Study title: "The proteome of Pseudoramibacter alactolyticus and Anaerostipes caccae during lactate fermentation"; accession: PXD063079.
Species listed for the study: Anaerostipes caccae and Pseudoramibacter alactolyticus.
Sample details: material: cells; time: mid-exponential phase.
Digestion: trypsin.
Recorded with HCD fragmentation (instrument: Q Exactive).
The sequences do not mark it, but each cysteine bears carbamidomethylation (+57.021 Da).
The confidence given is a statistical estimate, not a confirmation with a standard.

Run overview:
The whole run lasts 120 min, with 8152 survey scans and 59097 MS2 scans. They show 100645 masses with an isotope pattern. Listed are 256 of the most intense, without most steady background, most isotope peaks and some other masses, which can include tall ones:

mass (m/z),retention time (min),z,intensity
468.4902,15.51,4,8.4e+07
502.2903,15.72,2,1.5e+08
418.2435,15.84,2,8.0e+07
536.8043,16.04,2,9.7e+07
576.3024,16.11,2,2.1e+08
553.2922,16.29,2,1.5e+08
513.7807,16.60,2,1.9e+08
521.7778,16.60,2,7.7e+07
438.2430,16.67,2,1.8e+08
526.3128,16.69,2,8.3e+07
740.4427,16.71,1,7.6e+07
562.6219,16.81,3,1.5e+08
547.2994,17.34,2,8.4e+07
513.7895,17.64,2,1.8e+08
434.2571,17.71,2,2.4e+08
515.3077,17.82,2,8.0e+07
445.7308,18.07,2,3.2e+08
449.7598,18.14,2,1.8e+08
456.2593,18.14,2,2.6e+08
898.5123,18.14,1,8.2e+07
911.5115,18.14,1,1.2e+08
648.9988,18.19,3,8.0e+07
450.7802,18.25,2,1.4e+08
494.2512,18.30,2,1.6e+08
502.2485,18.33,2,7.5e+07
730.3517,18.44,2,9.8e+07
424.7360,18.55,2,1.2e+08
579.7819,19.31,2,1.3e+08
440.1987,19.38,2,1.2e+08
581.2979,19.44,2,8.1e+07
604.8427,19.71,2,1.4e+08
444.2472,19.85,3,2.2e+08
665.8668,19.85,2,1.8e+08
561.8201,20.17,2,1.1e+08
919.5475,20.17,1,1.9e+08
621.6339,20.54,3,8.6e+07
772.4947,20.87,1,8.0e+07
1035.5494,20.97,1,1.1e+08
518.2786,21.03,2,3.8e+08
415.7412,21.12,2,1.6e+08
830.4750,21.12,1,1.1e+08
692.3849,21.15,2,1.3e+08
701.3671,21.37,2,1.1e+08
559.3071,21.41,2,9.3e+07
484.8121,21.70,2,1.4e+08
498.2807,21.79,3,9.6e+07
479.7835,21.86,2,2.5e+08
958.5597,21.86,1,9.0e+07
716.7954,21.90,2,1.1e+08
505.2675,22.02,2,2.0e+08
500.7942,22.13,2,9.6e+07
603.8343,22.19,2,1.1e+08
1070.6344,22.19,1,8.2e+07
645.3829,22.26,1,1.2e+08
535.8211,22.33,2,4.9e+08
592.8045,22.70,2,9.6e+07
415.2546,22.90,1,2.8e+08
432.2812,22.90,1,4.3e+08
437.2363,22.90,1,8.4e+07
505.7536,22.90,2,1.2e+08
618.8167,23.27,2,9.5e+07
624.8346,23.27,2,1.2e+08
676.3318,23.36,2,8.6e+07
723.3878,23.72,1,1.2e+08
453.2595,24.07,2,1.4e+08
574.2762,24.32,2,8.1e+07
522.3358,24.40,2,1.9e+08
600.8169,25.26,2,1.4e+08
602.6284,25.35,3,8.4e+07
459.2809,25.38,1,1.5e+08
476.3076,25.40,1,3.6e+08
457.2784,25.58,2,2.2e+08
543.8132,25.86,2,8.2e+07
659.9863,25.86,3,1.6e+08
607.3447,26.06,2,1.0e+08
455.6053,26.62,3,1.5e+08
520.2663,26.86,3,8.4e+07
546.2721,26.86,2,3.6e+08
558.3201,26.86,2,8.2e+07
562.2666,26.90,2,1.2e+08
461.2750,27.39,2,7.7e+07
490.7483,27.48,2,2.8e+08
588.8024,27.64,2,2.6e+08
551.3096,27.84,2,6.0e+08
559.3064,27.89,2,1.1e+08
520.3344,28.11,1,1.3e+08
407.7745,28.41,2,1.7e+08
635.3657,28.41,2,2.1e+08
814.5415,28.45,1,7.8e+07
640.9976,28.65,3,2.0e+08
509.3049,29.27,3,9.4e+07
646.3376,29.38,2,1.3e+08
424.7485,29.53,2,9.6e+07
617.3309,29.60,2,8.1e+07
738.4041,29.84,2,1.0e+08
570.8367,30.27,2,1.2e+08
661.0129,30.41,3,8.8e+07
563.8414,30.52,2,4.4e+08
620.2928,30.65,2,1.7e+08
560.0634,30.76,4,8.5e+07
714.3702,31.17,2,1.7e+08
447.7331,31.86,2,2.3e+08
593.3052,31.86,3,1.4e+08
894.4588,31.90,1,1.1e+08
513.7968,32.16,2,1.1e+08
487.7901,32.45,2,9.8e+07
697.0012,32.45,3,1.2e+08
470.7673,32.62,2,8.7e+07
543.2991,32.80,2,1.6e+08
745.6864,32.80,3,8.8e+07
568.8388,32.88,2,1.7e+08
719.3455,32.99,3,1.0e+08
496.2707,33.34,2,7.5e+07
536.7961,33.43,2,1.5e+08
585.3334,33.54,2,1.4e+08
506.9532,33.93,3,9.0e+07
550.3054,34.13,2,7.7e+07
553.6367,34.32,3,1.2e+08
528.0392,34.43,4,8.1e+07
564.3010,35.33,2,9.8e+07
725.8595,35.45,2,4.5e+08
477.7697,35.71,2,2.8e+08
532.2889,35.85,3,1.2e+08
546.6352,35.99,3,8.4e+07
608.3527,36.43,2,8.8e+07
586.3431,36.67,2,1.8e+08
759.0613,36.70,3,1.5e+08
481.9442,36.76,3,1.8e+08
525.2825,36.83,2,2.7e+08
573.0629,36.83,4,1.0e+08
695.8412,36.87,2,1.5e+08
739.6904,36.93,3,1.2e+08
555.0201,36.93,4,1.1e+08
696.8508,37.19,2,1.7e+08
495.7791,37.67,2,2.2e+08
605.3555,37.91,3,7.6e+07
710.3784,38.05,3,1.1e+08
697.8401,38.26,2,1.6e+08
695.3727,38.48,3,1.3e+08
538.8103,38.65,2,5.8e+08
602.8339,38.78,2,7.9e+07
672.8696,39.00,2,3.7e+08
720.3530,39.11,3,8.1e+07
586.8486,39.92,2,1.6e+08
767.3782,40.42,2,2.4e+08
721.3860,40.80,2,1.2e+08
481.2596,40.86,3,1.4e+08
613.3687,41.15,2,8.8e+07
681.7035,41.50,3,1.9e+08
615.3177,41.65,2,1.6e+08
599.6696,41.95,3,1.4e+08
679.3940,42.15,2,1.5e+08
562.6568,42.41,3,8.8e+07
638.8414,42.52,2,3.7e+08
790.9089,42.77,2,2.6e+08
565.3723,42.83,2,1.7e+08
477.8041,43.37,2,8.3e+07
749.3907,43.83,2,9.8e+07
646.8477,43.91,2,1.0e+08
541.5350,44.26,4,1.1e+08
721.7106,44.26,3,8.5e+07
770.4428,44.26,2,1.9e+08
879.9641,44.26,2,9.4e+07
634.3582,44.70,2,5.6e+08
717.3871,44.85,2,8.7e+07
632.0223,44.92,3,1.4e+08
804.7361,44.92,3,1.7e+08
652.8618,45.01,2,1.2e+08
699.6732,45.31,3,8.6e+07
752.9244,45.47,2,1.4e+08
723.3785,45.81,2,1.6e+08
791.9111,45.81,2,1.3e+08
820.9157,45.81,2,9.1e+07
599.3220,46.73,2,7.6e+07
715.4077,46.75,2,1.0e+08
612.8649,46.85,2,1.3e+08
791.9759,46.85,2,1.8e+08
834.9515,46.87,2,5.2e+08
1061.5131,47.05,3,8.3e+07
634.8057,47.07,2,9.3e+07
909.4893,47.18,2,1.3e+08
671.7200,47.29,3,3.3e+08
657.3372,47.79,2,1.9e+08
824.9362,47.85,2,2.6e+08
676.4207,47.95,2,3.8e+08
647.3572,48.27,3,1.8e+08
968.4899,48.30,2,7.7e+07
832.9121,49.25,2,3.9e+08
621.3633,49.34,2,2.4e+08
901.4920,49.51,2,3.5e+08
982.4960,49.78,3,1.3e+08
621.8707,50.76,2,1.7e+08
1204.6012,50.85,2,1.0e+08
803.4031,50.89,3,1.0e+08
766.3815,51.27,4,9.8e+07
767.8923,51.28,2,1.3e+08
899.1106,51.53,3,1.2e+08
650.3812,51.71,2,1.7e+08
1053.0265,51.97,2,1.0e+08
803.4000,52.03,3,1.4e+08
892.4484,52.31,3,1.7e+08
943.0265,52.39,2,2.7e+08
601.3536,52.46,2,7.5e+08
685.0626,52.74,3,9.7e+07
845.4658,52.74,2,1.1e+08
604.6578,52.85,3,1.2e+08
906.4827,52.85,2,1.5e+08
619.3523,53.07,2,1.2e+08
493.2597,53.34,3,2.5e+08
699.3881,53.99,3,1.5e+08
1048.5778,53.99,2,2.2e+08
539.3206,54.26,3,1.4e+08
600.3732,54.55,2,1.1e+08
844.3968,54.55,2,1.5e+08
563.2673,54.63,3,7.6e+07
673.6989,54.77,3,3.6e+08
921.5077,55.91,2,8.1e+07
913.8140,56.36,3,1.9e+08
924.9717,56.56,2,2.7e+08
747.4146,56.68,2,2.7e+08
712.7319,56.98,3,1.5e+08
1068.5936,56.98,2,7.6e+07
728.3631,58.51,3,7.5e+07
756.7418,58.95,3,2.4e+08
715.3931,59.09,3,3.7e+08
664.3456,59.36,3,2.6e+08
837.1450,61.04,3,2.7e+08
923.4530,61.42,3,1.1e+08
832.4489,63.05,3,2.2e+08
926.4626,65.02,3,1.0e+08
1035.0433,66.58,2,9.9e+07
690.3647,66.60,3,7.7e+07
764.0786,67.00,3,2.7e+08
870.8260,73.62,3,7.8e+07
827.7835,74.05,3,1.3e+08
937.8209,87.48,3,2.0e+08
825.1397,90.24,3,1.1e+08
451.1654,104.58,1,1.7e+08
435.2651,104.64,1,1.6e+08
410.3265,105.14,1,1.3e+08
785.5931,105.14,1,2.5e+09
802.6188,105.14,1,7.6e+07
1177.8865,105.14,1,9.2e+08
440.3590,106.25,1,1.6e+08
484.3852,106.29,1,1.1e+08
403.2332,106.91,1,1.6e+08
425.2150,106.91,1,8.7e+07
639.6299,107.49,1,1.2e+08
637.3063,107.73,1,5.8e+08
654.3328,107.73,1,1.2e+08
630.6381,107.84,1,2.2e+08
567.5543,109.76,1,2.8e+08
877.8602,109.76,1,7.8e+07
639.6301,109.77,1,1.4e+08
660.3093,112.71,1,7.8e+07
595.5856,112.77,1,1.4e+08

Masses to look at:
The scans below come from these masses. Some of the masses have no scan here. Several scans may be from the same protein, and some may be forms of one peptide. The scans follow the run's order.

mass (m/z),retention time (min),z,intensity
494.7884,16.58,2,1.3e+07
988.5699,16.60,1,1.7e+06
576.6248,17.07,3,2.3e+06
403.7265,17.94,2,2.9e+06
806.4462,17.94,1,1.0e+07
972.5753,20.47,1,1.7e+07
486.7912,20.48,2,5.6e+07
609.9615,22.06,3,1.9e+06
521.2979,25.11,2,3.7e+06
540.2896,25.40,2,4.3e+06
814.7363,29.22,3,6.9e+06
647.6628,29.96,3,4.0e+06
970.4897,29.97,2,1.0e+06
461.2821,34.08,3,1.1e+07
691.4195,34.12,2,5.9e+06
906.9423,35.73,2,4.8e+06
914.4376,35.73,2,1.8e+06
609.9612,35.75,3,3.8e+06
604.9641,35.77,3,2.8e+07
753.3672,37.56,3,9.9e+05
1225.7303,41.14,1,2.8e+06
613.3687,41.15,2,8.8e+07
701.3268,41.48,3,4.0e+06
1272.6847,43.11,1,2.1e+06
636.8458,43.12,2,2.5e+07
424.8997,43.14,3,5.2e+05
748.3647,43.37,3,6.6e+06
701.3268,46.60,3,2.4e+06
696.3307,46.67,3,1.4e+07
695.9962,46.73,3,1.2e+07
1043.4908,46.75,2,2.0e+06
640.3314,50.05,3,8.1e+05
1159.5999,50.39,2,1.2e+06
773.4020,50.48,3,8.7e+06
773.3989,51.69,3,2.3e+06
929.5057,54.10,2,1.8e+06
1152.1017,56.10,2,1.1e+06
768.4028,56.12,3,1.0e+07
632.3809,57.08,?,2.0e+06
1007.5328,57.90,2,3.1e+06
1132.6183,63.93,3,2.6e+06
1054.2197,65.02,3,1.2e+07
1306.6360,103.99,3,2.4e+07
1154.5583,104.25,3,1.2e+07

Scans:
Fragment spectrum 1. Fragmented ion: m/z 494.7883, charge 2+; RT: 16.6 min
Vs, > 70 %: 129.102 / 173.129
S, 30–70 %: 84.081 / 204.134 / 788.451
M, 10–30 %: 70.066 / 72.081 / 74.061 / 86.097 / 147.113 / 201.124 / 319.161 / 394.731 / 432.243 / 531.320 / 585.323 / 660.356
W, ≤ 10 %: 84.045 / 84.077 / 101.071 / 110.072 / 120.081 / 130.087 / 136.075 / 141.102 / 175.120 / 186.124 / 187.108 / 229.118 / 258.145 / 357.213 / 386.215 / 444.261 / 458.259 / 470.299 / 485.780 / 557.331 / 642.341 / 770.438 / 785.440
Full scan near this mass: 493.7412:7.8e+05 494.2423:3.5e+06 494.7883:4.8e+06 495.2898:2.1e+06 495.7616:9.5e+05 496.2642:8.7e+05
Match: TVKEVLDGK
Estimated confidence: 0.99
Fragment assignments: Imm-V (72.081), a1 (74.061), Imm-E-H2O (84.045), Imm-K-NH3 (84.081), Imm-L/I (86.097), y1-H2O (129.102), y1-NH3 (130.087), y1 (147.113), a2 (173.129), y2-H2O (186.124), y2-NH3 (187.108), b2 (201.124), y2 (204.134), int. EV (229.118), int. KE (258.145), y3 (319.161), int. VKE (357.213), y7-NH3++ (386.215), y7++ (394.731), y4 (432.243), y8++ (444.261), b4 (458.259), int. KEVL (470.299), p-H2O++ (485.780), y5 (531.320), b5 (557.331), y6-H2O (642.341), y6 (660.356), y7-H2O (770.438), b7 (785.440), y7 (788.451)

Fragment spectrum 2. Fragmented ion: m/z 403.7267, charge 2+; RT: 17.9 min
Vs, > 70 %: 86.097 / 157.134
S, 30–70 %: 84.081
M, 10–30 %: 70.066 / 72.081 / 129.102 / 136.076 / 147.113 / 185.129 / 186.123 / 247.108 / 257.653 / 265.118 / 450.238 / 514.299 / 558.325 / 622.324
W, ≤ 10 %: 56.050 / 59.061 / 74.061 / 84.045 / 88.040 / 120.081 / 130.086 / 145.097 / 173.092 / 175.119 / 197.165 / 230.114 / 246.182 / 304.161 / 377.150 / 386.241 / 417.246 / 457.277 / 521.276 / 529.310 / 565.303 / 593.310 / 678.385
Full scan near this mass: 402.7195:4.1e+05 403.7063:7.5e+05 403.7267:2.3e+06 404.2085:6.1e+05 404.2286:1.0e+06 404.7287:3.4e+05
Match: AITAGM[+15.9949]VK
Estimated confidence: 0.99
Fragment assignments: Imm-V (72.081), Imm-T (74.061), Imm-K-NH3 (84.081), Imm-L/I (86.097), y1-H2O (129.102), y1-NH3 (130.086), int. TA-CO (145.097), y1 (147.113), a2 (157.134), int. TA (173.092), b2 (185.129), int. TAG (230.114), y2 (246.182), int. TAGM[+15.9949] (377.150), y4-CH4SO (386.241), y4 (450.238), y5-CH4SO (457.277), y5 (521.276), y6-CH4SO (558.325), y6 (622.324)

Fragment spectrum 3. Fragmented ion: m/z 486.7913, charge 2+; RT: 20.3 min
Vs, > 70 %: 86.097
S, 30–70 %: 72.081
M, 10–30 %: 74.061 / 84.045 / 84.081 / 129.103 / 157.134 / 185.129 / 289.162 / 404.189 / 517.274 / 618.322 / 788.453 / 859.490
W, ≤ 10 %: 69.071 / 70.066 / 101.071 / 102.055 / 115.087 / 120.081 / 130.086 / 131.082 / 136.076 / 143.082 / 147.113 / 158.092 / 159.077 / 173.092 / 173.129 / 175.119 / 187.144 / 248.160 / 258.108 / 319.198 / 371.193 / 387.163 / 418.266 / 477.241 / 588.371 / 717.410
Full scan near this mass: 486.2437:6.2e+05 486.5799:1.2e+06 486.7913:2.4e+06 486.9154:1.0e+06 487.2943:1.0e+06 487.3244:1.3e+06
Match: IAAEGLVATK
Estimated confidence: 0.99
Fragment assignments: Imm-V (72.081), Imm-T (74.061), Imm-E-H2O (84.045), Imm-K-NH3 (84.081), Imm-L/I (86.097), Imm-E (102.055), int. AA-CO (115.087), y1-H2O (129.103), y1-NH3 (130.086), int. AA (143.082), y1 (147.113), a2 (157.134), int. AT (173.092), b2 (185.129), y2 (248.160), int. AEG (258.108), y3 (319.198), int. AEGL (371.193), y4 (418.266), y6 (588.371), y7 (717.410), y8 (788.453), y9 (859.490)

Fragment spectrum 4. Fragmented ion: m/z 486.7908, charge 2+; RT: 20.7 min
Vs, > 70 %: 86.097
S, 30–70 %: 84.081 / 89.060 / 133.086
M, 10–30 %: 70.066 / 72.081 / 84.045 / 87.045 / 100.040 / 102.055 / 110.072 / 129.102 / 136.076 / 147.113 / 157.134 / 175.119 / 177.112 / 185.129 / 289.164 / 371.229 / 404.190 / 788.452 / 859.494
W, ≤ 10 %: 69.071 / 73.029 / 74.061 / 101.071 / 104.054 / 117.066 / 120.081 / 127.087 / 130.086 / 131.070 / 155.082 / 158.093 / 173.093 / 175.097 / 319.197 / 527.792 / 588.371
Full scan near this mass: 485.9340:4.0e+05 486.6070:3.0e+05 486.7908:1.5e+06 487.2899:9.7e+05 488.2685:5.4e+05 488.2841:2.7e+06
Same precursor as scan 3 and at about the same time. The peaks in common include that scan's b2, y1, y3, y6, y8 and y9.
Match: IAAEGLVATK
Estimated confidence: 0.99
Fragment assignments: Imm-V (72.081), Imm-T (74.061), Imm-E-H2O (84.045), Imm-K-NH3 (84.081), Imm-L/I (86.097), Imm-E (102.055), y1-H2O (129.102), y1-NH3 (130.086), y1 (147.113), a2 (157.134), b2 (185.129), y3 (319.197), y6 (588.371), y8 (788.452), y9 (859.494)

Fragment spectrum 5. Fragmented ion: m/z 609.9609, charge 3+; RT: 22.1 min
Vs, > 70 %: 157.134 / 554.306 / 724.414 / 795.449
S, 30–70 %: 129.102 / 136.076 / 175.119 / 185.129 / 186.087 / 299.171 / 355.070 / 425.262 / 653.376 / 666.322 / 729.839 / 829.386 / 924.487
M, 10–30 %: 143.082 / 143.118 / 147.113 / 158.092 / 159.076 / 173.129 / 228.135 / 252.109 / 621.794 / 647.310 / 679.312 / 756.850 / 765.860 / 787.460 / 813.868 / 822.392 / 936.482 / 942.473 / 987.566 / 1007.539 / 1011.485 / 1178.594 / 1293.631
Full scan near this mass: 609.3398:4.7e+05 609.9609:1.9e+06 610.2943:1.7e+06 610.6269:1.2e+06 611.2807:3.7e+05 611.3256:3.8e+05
Match: ALNATDGNM[+15.9949]EAAVEHLR
Estimated confidence: 0.99
Fragment assignments: int. AA (143.082), a2 (157.134), y1-NH3 (158.092), y1 (175.119), b2 (185.129), int. NA (186.087), int. LN (228.135), b3 (299.171), y3 (425.262), y4 (554.306), y11++ (621.794), y12-CH4SO++ (647.310), y5 (653.376), y12++ (679.312), y6 (724.414), y13++ (729.839), y14-NH3++ (756.850), y7 (795.449), y15-NH3++ (813.868), y8 (924.487), y11-CH4SO (1178.594)

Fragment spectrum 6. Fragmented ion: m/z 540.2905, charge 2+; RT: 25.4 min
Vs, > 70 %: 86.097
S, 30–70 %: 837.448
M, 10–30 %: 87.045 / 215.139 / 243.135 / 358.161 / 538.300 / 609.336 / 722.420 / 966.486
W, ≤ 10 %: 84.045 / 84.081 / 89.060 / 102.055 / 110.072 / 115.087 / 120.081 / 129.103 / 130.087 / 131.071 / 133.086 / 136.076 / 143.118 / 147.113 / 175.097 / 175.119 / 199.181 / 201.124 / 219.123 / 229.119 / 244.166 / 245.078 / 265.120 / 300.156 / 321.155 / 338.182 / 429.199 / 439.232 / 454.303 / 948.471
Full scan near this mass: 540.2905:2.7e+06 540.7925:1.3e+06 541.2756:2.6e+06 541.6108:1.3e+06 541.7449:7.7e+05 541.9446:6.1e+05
Match: IEDLAVTYR
Estimated confidence: 0.99
Fragment assignments: Imm-E-H2O (84.045), Imm-L/I (86.097), Imm-E (102.055), Imm-Y (136.076), y1 (175.119), int. VT (201.124), a2 (215.139), int. DL (229.119), b2 (243.135), int. ED (245.078), int. TY (265.120), int. DLA (300.156), y2-NH3 (321.155), y2 (338.182), b3 (358.161), int. EDLA (429.199), y3 (439.232), y4 (538.300), y5 (609.336), y6 (722.420), y7 (837.448), y8-H2O (948.471), y8 (966.486)

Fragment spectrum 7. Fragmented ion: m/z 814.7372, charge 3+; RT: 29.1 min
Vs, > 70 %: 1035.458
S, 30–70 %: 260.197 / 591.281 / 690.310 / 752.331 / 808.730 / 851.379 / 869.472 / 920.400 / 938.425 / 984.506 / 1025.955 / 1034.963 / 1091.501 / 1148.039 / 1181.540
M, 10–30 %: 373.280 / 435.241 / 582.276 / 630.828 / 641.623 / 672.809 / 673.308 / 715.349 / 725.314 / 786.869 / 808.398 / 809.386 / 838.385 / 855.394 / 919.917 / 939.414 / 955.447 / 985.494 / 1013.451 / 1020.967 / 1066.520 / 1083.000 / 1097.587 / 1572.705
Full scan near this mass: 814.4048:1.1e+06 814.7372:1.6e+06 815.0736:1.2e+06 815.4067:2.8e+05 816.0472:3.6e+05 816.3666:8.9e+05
Match: YTSRDEVSKDYIDHETEILK at M+1
Estimated confidence: 0.99
Fragment assignments: y2 (260.197), y3 (373.280), y7++ (435.241), b10-H2O++ (582.276), b10++ (591.281), y10++ (630.828), b11++ (672.809), b11++ isotope (673.308), b6 (752.331), b13++ (786.869), p-H2O+++ (808.398), p-NH3+++ (808.730), b7 (851.379), b14++ (855.394), y7 (869.472), b15++ (919.917), b8-H2O (920.400), b8 (938.425), y8 (984.506), b17-H2O++ (1025.955), b17++ (1034.963), b17++ isotope (1035.458), b9 (1066.520), b18-NH3++ (1083.000), b18++ (1091.501), y9 (1097.587), b19++ (1148.039), b10 (1181.540), b13 (1572.705)

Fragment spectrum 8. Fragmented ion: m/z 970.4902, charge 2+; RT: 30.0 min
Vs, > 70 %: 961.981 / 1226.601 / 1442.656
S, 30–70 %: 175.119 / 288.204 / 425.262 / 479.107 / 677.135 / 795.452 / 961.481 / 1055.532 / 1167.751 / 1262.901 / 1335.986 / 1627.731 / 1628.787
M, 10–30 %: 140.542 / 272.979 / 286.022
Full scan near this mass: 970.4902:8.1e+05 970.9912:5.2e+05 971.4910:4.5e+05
Against scan 5, this peptide measures about 112.10 Da heavier. The peaks in common include scan 5's y1, y3 and y7.
Match: KALNATDGNMEAAVEHLR
Estimated confidence: 0.90
Fragment assignments: y1 (175.119), y2 (288.204), y3 (425.262), y7 (795.452), p-H2O++ (961.481), p-NH3++ (961.981), y9 (1055.532), y11 (1226.601), y13 (1442.656), y15 (1627.731)

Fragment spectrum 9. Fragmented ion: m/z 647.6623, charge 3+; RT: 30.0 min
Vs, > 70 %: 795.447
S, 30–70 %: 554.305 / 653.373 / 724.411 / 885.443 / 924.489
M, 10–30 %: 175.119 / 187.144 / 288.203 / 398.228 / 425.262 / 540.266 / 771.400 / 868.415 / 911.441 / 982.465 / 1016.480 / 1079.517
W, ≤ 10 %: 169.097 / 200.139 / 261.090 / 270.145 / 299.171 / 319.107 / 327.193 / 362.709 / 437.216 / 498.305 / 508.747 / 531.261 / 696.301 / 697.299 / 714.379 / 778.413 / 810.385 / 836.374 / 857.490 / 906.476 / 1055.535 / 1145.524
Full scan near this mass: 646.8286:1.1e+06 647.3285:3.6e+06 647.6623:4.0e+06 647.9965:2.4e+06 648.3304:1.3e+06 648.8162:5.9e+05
Match: KALNATDGNMEAAVEHLR at M+1
Estimated confidence: 0.99
Fragment assignments: y1 (175.119), b2 (200.139), int. ME (261.090), y2 (288.203), int. ALN (299.171), y5++ (327.193), y6++ (362.709), y7++ (398.228), y3 (425.262), int. AVEH (437.216), b5 (498.305), b10++ (508.747), y4 (554.305), y5 (653.373), b7 (714.379), y6 (724.411), b8 (771.400), y7 (795.447), b9-NH3 (868.415), b9 (885.443), y8-H2O (906.476), y8 (924.489), b10 (1016.480), y9 (1055.535), b11 (1145.524)

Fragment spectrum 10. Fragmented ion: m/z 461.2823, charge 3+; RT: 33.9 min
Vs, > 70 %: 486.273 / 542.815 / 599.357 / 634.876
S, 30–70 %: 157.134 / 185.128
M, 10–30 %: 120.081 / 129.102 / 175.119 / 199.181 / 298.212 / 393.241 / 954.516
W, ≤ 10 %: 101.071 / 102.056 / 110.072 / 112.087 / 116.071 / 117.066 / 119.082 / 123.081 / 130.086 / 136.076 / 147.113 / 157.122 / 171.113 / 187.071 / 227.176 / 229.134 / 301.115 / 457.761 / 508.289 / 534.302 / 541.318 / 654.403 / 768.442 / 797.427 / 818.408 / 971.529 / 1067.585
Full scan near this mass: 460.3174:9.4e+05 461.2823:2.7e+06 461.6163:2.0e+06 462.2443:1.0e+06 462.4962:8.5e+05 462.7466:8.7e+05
Match: IAIIGENLNIRR
Estimated confidence: 0.99
Fragment assignments: Imm-E (102.056), Imm-R-NH3 (112.087), a2 (157.134), int. IG (171.113), y1 (175.119), b2 (185.128), int. GE (187.071), int. II-CO (199.181), int. II (227.176), b3 (298.212), int. GEN (301.115), y6++ (393.241), y7++ (457.761), y8++ (486.273), y9-NH3++ (534.302), y4-NH3 (541.318), y9++ (542.815), y10++ (599.357), y11++ (634.876), y5-NH3 (654.403), y6-NH3 (768.442), y8-NH3 (954.516), y8 (971.529)

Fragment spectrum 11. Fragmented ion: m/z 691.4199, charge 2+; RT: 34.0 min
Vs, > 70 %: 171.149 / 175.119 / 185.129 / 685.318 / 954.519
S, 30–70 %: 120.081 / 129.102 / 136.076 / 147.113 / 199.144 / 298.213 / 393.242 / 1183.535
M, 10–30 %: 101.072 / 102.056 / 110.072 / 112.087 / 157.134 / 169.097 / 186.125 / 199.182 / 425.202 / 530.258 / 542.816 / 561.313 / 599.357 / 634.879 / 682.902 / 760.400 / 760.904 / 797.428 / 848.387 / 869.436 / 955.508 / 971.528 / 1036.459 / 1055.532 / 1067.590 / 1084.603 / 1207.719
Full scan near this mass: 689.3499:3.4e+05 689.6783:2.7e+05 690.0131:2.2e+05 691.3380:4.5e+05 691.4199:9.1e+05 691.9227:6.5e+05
The same neutral mass as scan 10, in a different charge state and at about the same time. Recurring here: scan 10's b2, b3, y1, y6++, y8, y9++, y10++ and y11++.
Match: IAIIGENLNIRR
Estimated confidence: 0.99
Fragment assignments: Imm-E (102.056), Imm-R-NH3 (112.087), a2 (157.134), y1 (175.119), b2 (185.129), b3 (298.213), y6++ (393.242), y9++ (542.816), y10++ (599.357), y11++ (634.879), p-NH3++ (682.902), y8-NH3 (954.519), y8 (971.528), y9-NH3 (1067.590), b11 (1207.719)

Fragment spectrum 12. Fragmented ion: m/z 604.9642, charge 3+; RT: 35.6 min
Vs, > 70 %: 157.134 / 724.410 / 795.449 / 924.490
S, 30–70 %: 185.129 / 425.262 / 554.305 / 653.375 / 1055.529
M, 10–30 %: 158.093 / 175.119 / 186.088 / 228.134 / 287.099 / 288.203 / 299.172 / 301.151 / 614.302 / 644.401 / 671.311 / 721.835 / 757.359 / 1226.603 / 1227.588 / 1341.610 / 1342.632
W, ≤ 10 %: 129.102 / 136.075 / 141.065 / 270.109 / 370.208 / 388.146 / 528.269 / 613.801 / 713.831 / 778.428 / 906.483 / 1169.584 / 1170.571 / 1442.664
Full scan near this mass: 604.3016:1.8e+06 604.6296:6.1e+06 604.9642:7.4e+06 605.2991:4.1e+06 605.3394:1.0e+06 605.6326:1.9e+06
Match: ALNATDGNMEAAVEHLR at M+1
Estimated confidence: 0.99
Fragment assignments: a2 (157.134), y1-NH3 (158.093), y1 (175.119), b2 (185.129), int. NA (186.088), int. LN (228.134), int. DGN (287.099), y2 (288.203), b3 (299.172), b4 (370.208), int. TDGN (388.146), y3 (425.262), y9++ (528.269), y4 (554.305), y11++ (613.801), y11++ isotope (614.302), y5 (653.375), y12++ (671.311), y13++ (721.835), y6 (724.410), y7-NH3 (778.428), y7 (795.449), y8-H2O (906.483), y8 (924.490), y9 (1055.529), y10 (1169.584), y11 (1226.603), y12 (1341.610), y13 (1442.664)

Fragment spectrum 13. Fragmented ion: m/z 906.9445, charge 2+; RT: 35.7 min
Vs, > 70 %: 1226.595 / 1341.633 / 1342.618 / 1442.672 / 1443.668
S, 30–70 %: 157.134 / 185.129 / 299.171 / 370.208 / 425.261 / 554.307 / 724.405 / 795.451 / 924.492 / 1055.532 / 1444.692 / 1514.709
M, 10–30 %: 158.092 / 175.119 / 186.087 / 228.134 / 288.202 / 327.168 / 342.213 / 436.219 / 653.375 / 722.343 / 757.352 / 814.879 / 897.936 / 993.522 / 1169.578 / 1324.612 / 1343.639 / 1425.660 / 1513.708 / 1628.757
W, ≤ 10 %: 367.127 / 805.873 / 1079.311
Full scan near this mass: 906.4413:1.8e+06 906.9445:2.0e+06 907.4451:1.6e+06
Match: ALNATDGNMEAAVEHLR at M+1
Estimated confidence: 0.99
Fragment assignments: a2 (157.134), y1-NH3 (158.092), y1 (175.119), b2 (185.129), int. NA (186.087), int. LN (228.134), y2 (288.202), b3 (299.171), a4 (342.213), b4 (370.208), y3 (425.261), y4 (554.307), y5 (653.375), y6 (724.405), b8 (757.352), y7 (795.451), y15-NH3++ (805.873), p-NH3++ (897.936), y8 (924.492), y9 (1055.532), y10 (1169.578), y11 (1226.595), y12-NH3 (1324.612), y12 (1341.633), y13-NH3 (1425.660), y13 (1442.672), y13 isotope (1443.668), y14 (1513.708), y14 isotope (1514.709)

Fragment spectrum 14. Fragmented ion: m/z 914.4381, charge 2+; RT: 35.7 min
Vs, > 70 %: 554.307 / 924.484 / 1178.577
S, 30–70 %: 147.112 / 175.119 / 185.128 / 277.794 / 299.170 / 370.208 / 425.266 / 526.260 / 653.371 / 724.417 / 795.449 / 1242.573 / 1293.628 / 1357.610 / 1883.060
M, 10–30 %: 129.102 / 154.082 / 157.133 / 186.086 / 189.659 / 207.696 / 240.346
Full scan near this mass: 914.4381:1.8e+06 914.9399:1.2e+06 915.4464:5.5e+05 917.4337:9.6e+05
The same neutral mass as scan 5, at another charge, but 14 min later. Recurring here: that scan's b3, y1, y3, y4, y5, y6, y7 and y8.
Match: ALNATDGNM[+15.9949]EAAVEHLR
Estimated confidence: 0.99
Fragment assignments: a2 (157.133), y1 (175.119), b2 (185.128), int. NA (186.086), b3 (299.170), b4 (370.208), y3 (425.266), y4 (554.307), y5 (653.371), y6 (724.417), y7 (795.449), y8 (924.484), y11 (1242.573), y12 (1357.610)

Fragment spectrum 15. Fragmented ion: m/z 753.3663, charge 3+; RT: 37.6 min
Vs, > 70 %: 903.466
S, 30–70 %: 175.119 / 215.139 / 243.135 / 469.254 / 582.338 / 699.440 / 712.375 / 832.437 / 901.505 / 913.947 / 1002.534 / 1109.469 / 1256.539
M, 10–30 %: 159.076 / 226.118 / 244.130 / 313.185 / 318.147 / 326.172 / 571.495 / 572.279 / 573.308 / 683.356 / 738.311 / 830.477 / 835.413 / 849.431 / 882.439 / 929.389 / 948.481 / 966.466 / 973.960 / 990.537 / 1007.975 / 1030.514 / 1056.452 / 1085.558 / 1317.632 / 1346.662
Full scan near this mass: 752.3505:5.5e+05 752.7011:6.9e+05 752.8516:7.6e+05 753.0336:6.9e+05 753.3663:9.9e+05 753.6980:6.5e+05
Match: RFAQM[+15.9949]ESADGFVASYIHAGGK
Estimated confidence: 0.90
Fragment assignments: b4-H2O++ (243.135), y3-NH3 (244.130), y5 (469.254), y6 (582.338), y8 (832.437), y9 (903.466), y10 (1002.534), b10 (1109.469), b11 (1256.539)

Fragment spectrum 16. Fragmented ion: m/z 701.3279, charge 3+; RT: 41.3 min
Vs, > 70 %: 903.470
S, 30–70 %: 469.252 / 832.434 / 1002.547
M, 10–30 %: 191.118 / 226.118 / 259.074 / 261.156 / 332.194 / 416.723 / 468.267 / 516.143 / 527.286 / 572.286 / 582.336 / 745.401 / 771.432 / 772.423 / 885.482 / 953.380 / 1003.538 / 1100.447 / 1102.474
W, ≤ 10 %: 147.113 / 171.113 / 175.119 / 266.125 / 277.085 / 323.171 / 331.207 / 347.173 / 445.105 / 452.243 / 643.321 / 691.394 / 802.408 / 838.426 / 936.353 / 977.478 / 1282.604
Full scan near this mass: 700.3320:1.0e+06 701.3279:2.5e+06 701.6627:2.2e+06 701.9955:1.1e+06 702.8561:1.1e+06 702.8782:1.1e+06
Against scan 15, the neutral mass is about 156.12 Da lighter. Recurring here: that scan's y5, y6, y8, y9 and y10. Shifted by that mass: scan 15's b11 to 1100.447 (b10 here).
Match: FAQM[+15.9949]ESADGFVASYIHAGGK
Estimated confidence: 0.99
Fragment assignments: y1 (147.113), int. VA (171.113), a2 (191.118), int. M[+15.9949]E-H2O (259.074), y3 (261.156), int. HAG (266.125), int. M[+15.9949]E (277.085), y4 (332.194), b3 (347.173), y8++ (416.723), y9++ (452.243), y5 (469.252), y6 (582.336), y7 (745.401), y8 (832.434), y9 (903.470), b9-NH3 (936.353), b9 (953.380), y10 (1002.547), b10 (1100.447)

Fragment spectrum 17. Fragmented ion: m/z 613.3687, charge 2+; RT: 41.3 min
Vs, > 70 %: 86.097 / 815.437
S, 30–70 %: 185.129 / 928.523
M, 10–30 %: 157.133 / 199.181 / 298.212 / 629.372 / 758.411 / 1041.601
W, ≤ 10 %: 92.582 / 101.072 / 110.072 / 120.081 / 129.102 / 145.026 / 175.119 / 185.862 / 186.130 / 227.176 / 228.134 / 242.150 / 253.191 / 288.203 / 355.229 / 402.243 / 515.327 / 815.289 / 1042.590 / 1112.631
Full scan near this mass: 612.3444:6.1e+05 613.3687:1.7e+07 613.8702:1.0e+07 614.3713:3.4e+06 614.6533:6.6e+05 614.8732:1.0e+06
Compared with scan 10, this peptide measures about 156.10 Da lighter. Recurring here: that scan's b2, b3 and y1. Moved by the same mass: that scan's y8 to 815.437 (y7 here).
Match: IAIIGENLNIR
Estimated confidence: 0.99
Fragment assignments: Imm-L/I (86.097), a2 (157.133), y1 (175.119), b2 (185.129), b2 isotope (186.130), int. II-CO (199.181), int. II (227.176), int. NL (228.134), y2 (288.203), b3 (298.212), y3 (402.243), y4 (515.327), y5 (629.372), y6 (758.411), y7 (815.437), y8 (928.523), y9 (1041.601), y10 (1112.631)

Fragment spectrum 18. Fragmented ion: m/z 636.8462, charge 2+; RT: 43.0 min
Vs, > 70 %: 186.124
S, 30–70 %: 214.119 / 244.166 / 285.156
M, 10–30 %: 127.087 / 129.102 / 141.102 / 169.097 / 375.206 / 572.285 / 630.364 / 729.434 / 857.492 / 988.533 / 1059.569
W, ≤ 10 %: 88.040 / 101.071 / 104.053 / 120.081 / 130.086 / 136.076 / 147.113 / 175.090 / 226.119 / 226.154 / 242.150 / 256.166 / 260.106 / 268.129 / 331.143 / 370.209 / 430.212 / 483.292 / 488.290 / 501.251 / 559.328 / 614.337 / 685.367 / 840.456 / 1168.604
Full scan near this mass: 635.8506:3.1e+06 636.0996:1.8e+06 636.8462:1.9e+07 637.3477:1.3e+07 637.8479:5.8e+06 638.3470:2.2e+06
Match: NVAMQVAAIMPK
Estimated confidence: 0.99
Fragment assignments: Imm-Q (101.071), Imm-M (104.053), y1-H2O (129.102), y1-NH3 (130.086), y1 (147.113), a2 (186.124), b2 (214.119), y2-H2O (226.154), int. VAA (242.150), y2 (244.166), int. AAI (256.166), int. MQ (260.106), b3-NH3 (268.129), b3 (285.156), int. AMQ (331.143), int. QVAA (370.209), y3 (375.206), int. VAMQ (430.212), y4 (488.290), y5 (559.328), y6 (630.364), y7 (729.434), y8 (857.492), y9 (988.533), y10 (1059.569)

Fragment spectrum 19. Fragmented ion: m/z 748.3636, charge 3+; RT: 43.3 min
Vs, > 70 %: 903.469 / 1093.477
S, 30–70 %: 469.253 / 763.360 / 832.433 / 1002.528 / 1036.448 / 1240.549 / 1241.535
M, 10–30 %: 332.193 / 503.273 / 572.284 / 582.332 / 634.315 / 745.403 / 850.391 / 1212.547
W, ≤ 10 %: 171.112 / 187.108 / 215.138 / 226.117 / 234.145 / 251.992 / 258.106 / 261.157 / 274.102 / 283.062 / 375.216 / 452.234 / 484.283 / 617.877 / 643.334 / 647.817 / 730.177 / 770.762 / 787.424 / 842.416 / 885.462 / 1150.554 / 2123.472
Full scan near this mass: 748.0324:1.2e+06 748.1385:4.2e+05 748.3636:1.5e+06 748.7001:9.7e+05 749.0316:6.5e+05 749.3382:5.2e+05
Match: RFAQMESADGFVASYIHAGGK at M+1
Estimated confidence: 0.99
Fragment assignments: int. VA (171.112), y2-NH3 (187.108), y3 (261.157), int. SAD (274.102), y4 (332.193), b3 (375.216), y9++ (452.234), y5 (469.253), b4 (503.273), y6 (582.332), b5 (634.315), y7 (745.403), b6 (763.360), y8 (832.433), b7 (850.391), y9-H2O (885.462), y9 (903.469), y10 (1002.528), b9 (1036.448), b10 (1093.477), a11 (1212.547), b11 (1240.549)

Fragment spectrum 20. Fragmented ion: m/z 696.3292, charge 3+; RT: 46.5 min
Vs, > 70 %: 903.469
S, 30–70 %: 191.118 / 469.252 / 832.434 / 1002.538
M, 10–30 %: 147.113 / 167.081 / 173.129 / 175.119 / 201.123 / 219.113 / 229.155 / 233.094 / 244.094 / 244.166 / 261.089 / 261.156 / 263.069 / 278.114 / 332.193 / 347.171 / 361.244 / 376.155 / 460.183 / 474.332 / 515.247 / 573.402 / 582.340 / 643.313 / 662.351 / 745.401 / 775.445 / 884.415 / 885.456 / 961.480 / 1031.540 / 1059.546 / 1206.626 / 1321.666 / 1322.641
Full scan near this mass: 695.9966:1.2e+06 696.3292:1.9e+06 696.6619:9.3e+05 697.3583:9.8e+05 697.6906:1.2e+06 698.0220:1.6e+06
Match: FAQMESADGFVASYIHAGGK at M+1
Estimated confidence: 0.99
Fragment assignments: y1 (147.113), a2 (191.118), b2 (219.113), int. ME-CO (233.094), int. ADG (244.094), int. ME (261.089), y3 (261.156), y4 (332.193), b3 (347.171), int. AQME (460.183), y5 (469.252), y6 (582.340), y7 (745.401), y8 (832.434), y9-H2O (885.456), y9 (903.469), y10 (1002.538), y12 (1206.626), y13 (1321.666)

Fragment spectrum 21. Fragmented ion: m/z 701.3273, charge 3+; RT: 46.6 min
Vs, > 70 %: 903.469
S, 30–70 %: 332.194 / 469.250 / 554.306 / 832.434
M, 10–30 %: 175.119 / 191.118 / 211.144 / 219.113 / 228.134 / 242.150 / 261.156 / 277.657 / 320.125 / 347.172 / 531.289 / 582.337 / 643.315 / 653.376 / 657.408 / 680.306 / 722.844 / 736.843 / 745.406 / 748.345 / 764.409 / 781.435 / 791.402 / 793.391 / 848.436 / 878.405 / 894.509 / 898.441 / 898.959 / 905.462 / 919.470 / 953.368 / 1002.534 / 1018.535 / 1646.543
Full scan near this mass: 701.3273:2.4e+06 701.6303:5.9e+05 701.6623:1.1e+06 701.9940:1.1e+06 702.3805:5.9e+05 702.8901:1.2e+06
Same precursor as scan 16, but 5 min later. The peaks in common include that scan's y3, y4, y5, y6, y7, y8, y9 and y10.
Match: FAQM[+15.9949]ESADGFVASYIHAGGK
Estimated confidence: 0.99
Fragment assignments: a2 (191.118), b2 (219.113), y3 (261.156), int. DGF (320.125), y4 (332.194), b3 (347.172), y5 (469.250), y6 (582.337), y7 (745.406), y8 (832.434), y17++ (878.405), y9 (903.469), b9 (953.368), y10 (1002.534)

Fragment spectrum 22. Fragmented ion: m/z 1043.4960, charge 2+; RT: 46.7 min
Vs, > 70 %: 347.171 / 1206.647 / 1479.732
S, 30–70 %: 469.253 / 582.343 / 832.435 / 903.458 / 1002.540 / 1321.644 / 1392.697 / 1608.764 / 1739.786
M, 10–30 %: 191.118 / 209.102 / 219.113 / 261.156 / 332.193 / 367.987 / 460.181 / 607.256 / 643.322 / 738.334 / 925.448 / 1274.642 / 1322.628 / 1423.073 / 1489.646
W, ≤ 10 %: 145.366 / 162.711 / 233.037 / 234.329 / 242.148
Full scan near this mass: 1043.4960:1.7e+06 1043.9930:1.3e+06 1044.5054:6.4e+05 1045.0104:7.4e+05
Relative to scan 21, this peptide measures about 15.98 Da lighter. Recurring here: that scan's b3, y3, y4, y5, y6, y8, y9 and y10.
Match: FAQMESADGFVASYIHAGGK
Estimated confidence: 0.99
Fragment assignments: a2 (191.118), int. HA (209.102), b2 (219.113), y3 (261.156), y4 (332.193), b3 (347.171), y5 (469.253), y6 (582.343), b5 (607.256), y8 (832.435), y9 (903.458), y18-H2O++ (925.448), y10 (1002.540), y12 (1206.647), y13 (1321.644), y14 (1392.697), y15 (1479.732), y16 (1608.764), y17 (1739.786)

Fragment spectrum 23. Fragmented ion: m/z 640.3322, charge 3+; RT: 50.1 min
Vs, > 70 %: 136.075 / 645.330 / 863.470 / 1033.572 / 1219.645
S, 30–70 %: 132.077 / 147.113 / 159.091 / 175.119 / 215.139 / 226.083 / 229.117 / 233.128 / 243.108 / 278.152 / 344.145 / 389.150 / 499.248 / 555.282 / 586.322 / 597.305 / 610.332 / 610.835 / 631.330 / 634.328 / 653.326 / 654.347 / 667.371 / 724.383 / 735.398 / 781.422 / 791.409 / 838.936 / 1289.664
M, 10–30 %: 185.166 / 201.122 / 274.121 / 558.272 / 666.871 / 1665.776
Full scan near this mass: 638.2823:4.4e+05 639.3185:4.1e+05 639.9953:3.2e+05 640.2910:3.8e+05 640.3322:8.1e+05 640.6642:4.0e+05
Match: NQDLDLWGITKDQLMK at M+1
Estimated confidence: 0.99
Fragment assignments: y1 (147.113), Imm-W (159.091), b2-NH3 (226.083), b2 (243.108), y2 (278.152), int. DLD (344.145), y10++ (610.332), y10++ isotope (610.835), y5 (634.328), y11++ (666.871), y11++ isotope (667.371), y12++ (724.383), y7 (863.470), y9 (1033.572), y10 (1219.645)

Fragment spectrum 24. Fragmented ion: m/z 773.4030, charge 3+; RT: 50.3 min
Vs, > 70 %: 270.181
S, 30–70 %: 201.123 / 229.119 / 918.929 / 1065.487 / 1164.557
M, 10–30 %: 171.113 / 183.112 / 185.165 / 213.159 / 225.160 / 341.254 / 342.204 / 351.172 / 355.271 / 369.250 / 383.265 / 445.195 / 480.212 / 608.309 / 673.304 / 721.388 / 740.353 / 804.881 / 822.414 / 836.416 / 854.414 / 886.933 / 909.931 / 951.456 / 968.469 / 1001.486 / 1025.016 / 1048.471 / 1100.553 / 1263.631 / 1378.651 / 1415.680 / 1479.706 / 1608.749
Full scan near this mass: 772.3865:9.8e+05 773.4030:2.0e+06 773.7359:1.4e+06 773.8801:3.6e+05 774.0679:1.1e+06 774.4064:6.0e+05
Match: IGVLVEVETDVVNDDIKEM[+15.9949]GK
Estimated confidence: 0.99
Fragment assignments: b2 (171.113), int. VL-CO (185.165), int. VE-CO (201.123), int. VL (213.159), int. VE (229.119), b3 (270.181), int. LVE (342.204), y3 (351.172), a4 (355.271), int. GVLV (369.250), b4 (383.265), int. VETD (445.195), y4 (480.212), y5 (608.309), y6 (721.388), y13++ (740.353), y14++ (804.881), y15-CH4SO++ (822.414), y7 (836.416), y15++ (854.414), y16-CH4SO++ (886.933), y16-H2O++ (909.931), y16++ (918.929), y8 (951.456), y17++ (968.469), y9-CH4SO (1001.486), y18++ (1025.016), y9-NH3 (1048.471), y9 (1065.487), y10-CH4SO (1100.553), y10 (1164.557), y11 (1263.631), y12 (1378.651), y13 (1479.706), y14 (1608.749)

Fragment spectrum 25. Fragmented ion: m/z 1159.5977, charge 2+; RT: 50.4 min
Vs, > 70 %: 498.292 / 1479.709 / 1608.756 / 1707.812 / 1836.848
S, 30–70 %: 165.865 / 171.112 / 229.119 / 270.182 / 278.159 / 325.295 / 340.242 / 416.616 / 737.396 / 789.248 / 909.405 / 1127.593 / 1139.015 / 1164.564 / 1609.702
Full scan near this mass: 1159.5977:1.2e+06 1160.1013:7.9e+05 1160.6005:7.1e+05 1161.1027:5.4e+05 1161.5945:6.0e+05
The same neutral mass as scan 24, in a different charge state and at about the same time. Recurring here: scan 24's b2, b3, y10, y13 and y14.
Match: IGVLVEVETDVVNDDIKEM[+15.9949]GK
Estimated confidence: 0.90
Fragment assignments: b2 (171.112), int. VE (229.119), b3 (270.182), p-CH4SO++ (1127.593), y10 (1164.564), y13 (1479.709), y14 (1608.756), y15 (1707.812), y16 (1836.848)

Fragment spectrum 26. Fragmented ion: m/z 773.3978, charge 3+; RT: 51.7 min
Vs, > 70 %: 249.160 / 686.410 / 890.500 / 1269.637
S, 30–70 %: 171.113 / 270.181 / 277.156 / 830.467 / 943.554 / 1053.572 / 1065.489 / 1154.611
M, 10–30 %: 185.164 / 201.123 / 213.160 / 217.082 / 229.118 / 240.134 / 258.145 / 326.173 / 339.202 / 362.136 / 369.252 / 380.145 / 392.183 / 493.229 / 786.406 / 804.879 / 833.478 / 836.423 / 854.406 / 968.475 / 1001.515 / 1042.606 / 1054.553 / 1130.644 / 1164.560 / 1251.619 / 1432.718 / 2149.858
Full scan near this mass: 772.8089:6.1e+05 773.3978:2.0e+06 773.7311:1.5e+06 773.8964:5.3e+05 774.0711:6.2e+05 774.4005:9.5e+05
The same neutral mass as scan 25, in a different charge state. Shared peaks include scan 25's b2, b3 and y10.
Match: IGVLVEVETDVVNDDIKEM[+15.9949]GK
Estimated confidence: 0.90
Fragment assignments: b2 (171.113), b3 (270.181), int. GVLV (369.252), y14++ (804.879), y7 (836.423), y15++ (854.406), y17++ (968.475), y9 (1065.489), b11 (1154.611), y10 (1164.560)

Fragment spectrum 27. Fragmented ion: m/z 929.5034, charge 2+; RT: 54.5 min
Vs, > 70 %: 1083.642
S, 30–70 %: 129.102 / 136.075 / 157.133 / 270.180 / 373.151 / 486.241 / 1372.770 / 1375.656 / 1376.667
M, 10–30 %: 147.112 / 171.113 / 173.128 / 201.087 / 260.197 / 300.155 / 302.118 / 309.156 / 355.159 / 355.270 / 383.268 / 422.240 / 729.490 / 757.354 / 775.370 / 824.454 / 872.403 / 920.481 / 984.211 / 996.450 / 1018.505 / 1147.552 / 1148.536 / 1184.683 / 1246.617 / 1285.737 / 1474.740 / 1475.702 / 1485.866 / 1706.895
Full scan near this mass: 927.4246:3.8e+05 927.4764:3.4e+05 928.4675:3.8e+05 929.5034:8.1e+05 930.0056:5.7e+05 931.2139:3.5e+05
Match: IGVLVEVETDVVNDDIK at M+1
Estimated confidence: 0.99
Fragment assignments: y1-H2O (129.102), y1 (147.112), b2 (171.113), y2 (260.197), b3 (270.180), a4 (355.270), b4 (383.268), p-NH3++ (920.481), y9 (1018.505), y10 (1147.552), y11 (1246.617), y12 (1375.656), y12 isotope (1376.667), y13 (1474.740)

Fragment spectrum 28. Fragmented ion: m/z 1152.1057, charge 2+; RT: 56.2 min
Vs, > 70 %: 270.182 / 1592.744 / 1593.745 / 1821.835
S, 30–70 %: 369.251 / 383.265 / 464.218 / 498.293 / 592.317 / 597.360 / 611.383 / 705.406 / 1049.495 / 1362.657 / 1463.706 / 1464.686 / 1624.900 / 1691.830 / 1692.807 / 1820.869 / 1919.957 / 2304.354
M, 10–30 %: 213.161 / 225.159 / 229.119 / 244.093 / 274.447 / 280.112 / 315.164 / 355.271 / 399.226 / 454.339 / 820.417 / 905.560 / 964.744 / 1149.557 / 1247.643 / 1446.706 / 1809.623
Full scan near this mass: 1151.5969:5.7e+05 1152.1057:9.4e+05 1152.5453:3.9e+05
Match: IGVLVEVETDVVNDDIKEMGK at M+1
Estimated confidence: 0.99
Fragment assignments: int. VL (213.161), int. VE (229.119), b3 (270.182), a4 (355.271), int. GVLV (369.251), b4 (383.265), y4 (464.218), y5 (592.317), b6 (611.383), y6 (705.406), y7 (820.417), y9 (1049.495), y11 (1247.643), y12 (1362.657), y13-NH3 (1446.706), y13 (1463.706), y14 (1592.744), y14 isotope (1593.745), y15 (1691.830), y16 (1820.869), y17 (1919.957)

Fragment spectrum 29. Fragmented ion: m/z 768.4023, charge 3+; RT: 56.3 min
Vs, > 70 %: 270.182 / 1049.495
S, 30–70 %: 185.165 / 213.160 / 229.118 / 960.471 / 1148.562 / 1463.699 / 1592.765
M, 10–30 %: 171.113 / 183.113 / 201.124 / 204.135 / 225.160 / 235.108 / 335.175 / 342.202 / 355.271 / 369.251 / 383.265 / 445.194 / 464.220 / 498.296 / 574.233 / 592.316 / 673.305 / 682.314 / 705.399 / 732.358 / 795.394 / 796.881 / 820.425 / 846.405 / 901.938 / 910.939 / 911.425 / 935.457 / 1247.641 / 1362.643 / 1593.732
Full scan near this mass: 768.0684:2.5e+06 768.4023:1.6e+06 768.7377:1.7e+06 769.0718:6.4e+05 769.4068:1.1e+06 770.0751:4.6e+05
Match: IGVLVEVETDVVNDDIKEMGK at M+1
Estimated confidence: 0.99
Fragment assignments: b2 (171.113), int. VL-CO (185.165), int. VE-CO (201.124), y2 (204.135), int. VL (213.160), int. VE (229.118), b3 (270.182), y3 (335.175), int. LVE (342.202), a4 (355.271), int. GVLV (369.251), b4 (383.265), int. VETD (445.194), y4 (464.220), y5 (592.316), y6 (705.399), y13++ (732.358), y14++ (796.881), y7 (820.425), y15++ (846.405), y16-H2O++ (901.938), y16++ (910.939), y8 (935.457), y17++ (960.471), y9 (1049.495), y10 (1148.562), y11 (1247.641), y12 (1362.643), y13 (1463.699), y14 (1592.765)

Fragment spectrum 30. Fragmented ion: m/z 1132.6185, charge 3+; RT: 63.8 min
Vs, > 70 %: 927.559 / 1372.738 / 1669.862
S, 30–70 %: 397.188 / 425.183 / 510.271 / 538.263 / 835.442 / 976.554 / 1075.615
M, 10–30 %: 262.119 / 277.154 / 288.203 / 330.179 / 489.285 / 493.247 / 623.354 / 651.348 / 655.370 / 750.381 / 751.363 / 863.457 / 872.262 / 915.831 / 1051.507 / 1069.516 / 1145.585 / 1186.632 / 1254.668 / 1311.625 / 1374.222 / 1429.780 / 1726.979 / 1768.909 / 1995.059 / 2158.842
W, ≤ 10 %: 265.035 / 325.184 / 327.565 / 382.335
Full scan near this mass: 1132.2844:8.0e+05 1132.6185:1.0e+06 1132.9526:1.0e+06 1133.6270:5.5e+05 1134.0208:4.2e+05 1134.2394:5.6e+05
Match: GGFYILPSSIHEVLLVPEKEGSDPAALSELVK at M+1
Estimated confidence: 0.90
Fragment assignments: b3 (262.119), int. YI (277.154), a4 (397.188), b4 (425.183), a5 (510.271), b5 (538.263), a6 (623.354), b6 (651.348), b8 (835.442), y9 (927.559), y12 (1186.632), y26++ (1372.738), y16 (1669.862), y17 (1768.909)

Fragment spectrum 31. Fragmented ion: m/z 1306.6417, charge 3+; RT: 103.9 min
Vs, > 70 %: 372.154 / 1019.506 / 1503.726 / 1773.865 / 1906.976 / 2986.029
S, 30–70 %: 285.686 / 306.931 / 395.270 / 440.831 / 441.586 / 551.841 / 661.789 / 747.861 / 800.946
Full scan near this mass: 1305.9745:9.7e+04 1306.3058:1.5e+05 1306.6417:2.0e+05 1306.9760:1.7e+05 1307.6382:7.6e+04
Match: NEQFQTYVAEVADQALTTGAADIEAFLAEESKAEAGK at M+2
Estimated confidence: 0.55
Fragment assignments: b3 (372.154), y10 (1019.506), y19 (1906.976)

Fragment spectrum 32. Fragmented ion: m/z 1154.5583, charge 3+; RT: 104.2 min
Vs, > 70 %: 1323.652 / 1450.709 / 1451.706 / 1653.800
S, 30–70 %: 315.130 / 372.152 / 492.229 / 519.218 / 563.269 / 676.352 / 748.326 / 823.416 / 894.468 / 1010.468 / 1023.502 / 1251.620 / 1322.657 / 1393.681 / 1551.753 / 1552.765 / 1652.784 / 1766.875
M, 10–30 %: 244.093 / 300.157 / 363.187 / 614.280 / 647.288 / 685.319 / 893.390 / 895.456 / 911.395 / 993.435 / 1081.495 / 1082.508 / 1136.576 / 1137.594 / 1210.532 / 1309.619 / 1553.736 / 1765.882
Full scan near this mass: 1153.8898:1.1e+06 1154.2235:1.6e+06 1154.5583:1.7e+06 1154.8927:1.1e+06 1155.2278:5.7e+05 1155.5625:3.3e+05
Match: NEQFQTYVAEVADQALTTGAADIEAFLAEESK at M+2
Estimated confidence: 0.98
Fragment assignments: b2 (244.093), int. VAE (300.157), int. ADQ (315.130), y3 (363.187), b3 (372.152), y4 (492.229), b4 (519.218), y5 (563.269), b5 (647.288), y6 (676.352), b6 (748.326), y7 (823.416), b7-H2O (893.390), y8 (894.468), b7 (911.395), b8-NH3 (993.435), b8 (1010.468), y9 (1023.502), b9 (1081.495), y10 (1136.576), b10 (1210.532), y11 (1251.620), b11 (1309.619), y12 (1322.657), y12 isotope (1323.652), y13 (1393.681), y14 (1450.709), y14 isotope (1451.706), y15 (1551.753), y15 isotope (1552.765), y16 (1652.784), y16 isotope (1653.800), y17 (1765.882), y17 isotope (1766.875)

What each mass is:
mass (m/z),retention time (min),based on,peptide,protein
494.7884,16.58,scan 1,TVKEVLDGK,tsf
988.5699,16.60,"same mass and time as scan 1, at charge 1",TVKEVLDGK,tsf
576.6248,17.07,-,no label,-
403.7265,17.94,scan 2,AITAGM[+15.9949]VK,tsf
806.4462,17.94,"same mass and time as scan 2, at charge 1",AITAGM[+15.9949]VK,tsf
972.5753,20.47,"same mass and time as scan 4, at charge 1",IAAEGLVATK,tsf
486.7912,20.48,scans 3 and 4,IAAEGLVATK,tsf
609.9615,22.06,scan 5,ALNATDGNM[+15.9949]EAAVEHLR,tsf
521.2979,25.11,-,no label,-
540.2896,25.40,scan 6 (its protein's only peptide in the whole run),IEDLAVTYR,Uncharacterized protein (B0M931) (rests on one peptide)
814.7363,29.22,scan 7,YTSRDEVSKDYIDHETEILK at M+1,tsf
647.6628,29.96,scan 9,KALNATDGNMEAAVEHLR at M+1,tsf
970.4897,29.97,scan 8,KALNATDGNMEAAVEHLR,tsf
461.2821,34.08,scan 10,IAIIGENLNIRR,tsf
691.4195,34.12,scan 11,IAIIGENLNIRR,tsf
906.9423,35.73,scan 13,ALNATDGNMEAAVEHLR at M+1,tsf
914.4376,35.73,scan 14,ALNATDGNM[+15.9949]EAAVEHLR,tsf
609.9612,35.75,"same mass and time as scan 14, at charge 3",ALNATDGNM[+15.9949]EAAVEHLR,tsf
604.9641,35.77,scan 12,ALNATDGNMEAAVEHLR at M+1,tsf
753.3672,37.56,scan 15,RFAQM[+15.9949]ESADGFVASYIHAGGK,tsf
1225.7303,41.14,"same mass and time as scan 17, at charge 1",IAIIGENLNIR,tsf
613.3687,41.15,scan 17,IAIIGENLNIR,tsf
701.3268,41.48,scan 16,FAQM[+15.9949]ESADGFVASYIHAGGK,tsf
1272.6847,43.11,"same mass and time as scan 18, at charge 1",NVAMQVAAIMPK,tsf
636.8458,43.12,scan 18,NVAMQVAAIMPK,tsf
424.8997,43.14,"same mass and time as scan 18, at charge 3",NVAMQVAAIMPK,tsf
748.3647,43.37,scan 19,RFAQMESADGFVASYIHAGGK at M+1,tsf
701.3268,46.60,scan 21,FAQM[+15.9949]ESADGFVASYIHAGGK,tsf
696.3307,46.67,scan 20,FAQMESADGFVASYIHAGGK at M+1,tsf
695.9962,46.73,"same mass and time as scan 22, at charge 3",FAQMESADGFVASYIHAGGK,tsf
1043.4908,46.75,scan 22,FAQMESADGFVASYIHAGGK,tsf
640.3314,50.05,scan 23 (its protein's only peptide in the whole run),NQDLDLWGITKDQLMK at M+1,Uncharacterized protein (B0M931) (rests on one peptide)
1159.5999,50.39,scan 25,IGVLVEVETDVVNDDIKEM[+15.9949]GK,tsf
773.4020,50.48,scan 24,IGVLVEVETDVVNDDIKEM[+15.9949]GK,tsf
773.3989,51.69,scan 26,IGVLVEVETDVVNDDIKEM[+15.9949]GK,tsf
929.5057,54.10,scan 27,IGVLVEVETDVVNDDIK at M+1,tsf
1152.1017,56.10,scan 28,IGVLVEVETDVVNDDIKEMGK at M+1,tsf
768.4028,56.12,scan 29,IGVLVEVETDVVNDDIKEMGK at M+1,tsf
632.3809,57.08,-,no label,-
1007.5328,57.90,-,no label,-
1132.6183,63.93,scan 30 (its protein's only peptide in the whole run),GGFYILPSSIHEVLLVPEKEGSDPAALSELVK at M+1,Uncharacterized protein (B0M931) (rests on one peptide)
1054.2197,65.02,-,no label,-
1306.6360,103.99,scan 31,NEQFQTYVAEVADQALTTGAADIEAFLAEESKAEAGK at M+2 (uncertain),"tsf, if the peptide is right"
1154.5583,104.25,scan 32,NEQFQTYVAEVADQALTTGAADIEAFLAEESK at M+2,tsf

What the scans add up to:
- Scans 1, 2, 3, 4, 5, 7, 8, 9, 10, 11, 12, 13, 14, 15, 16, 17, 18, 19, 20, 21, 22, 24, 25, 26, 27, 28, 29 and 32: 14 peptides of Elongation factor Ts (tsf, B0MDL8, Anaerostipes caccae). These scans cover residues 2-9, 24-41, 55-64, 87-118 and 124-217 of its 310 residues. Scan 31 may belong here too.
- Scans 6, 23 and 30: 3 peptides of Uncharacterized protein (ANACAC_00058, B0M931, Anaerostipes caccae). These scans cover residues 128-136, 153-168 and 228-259 of its 290 residues.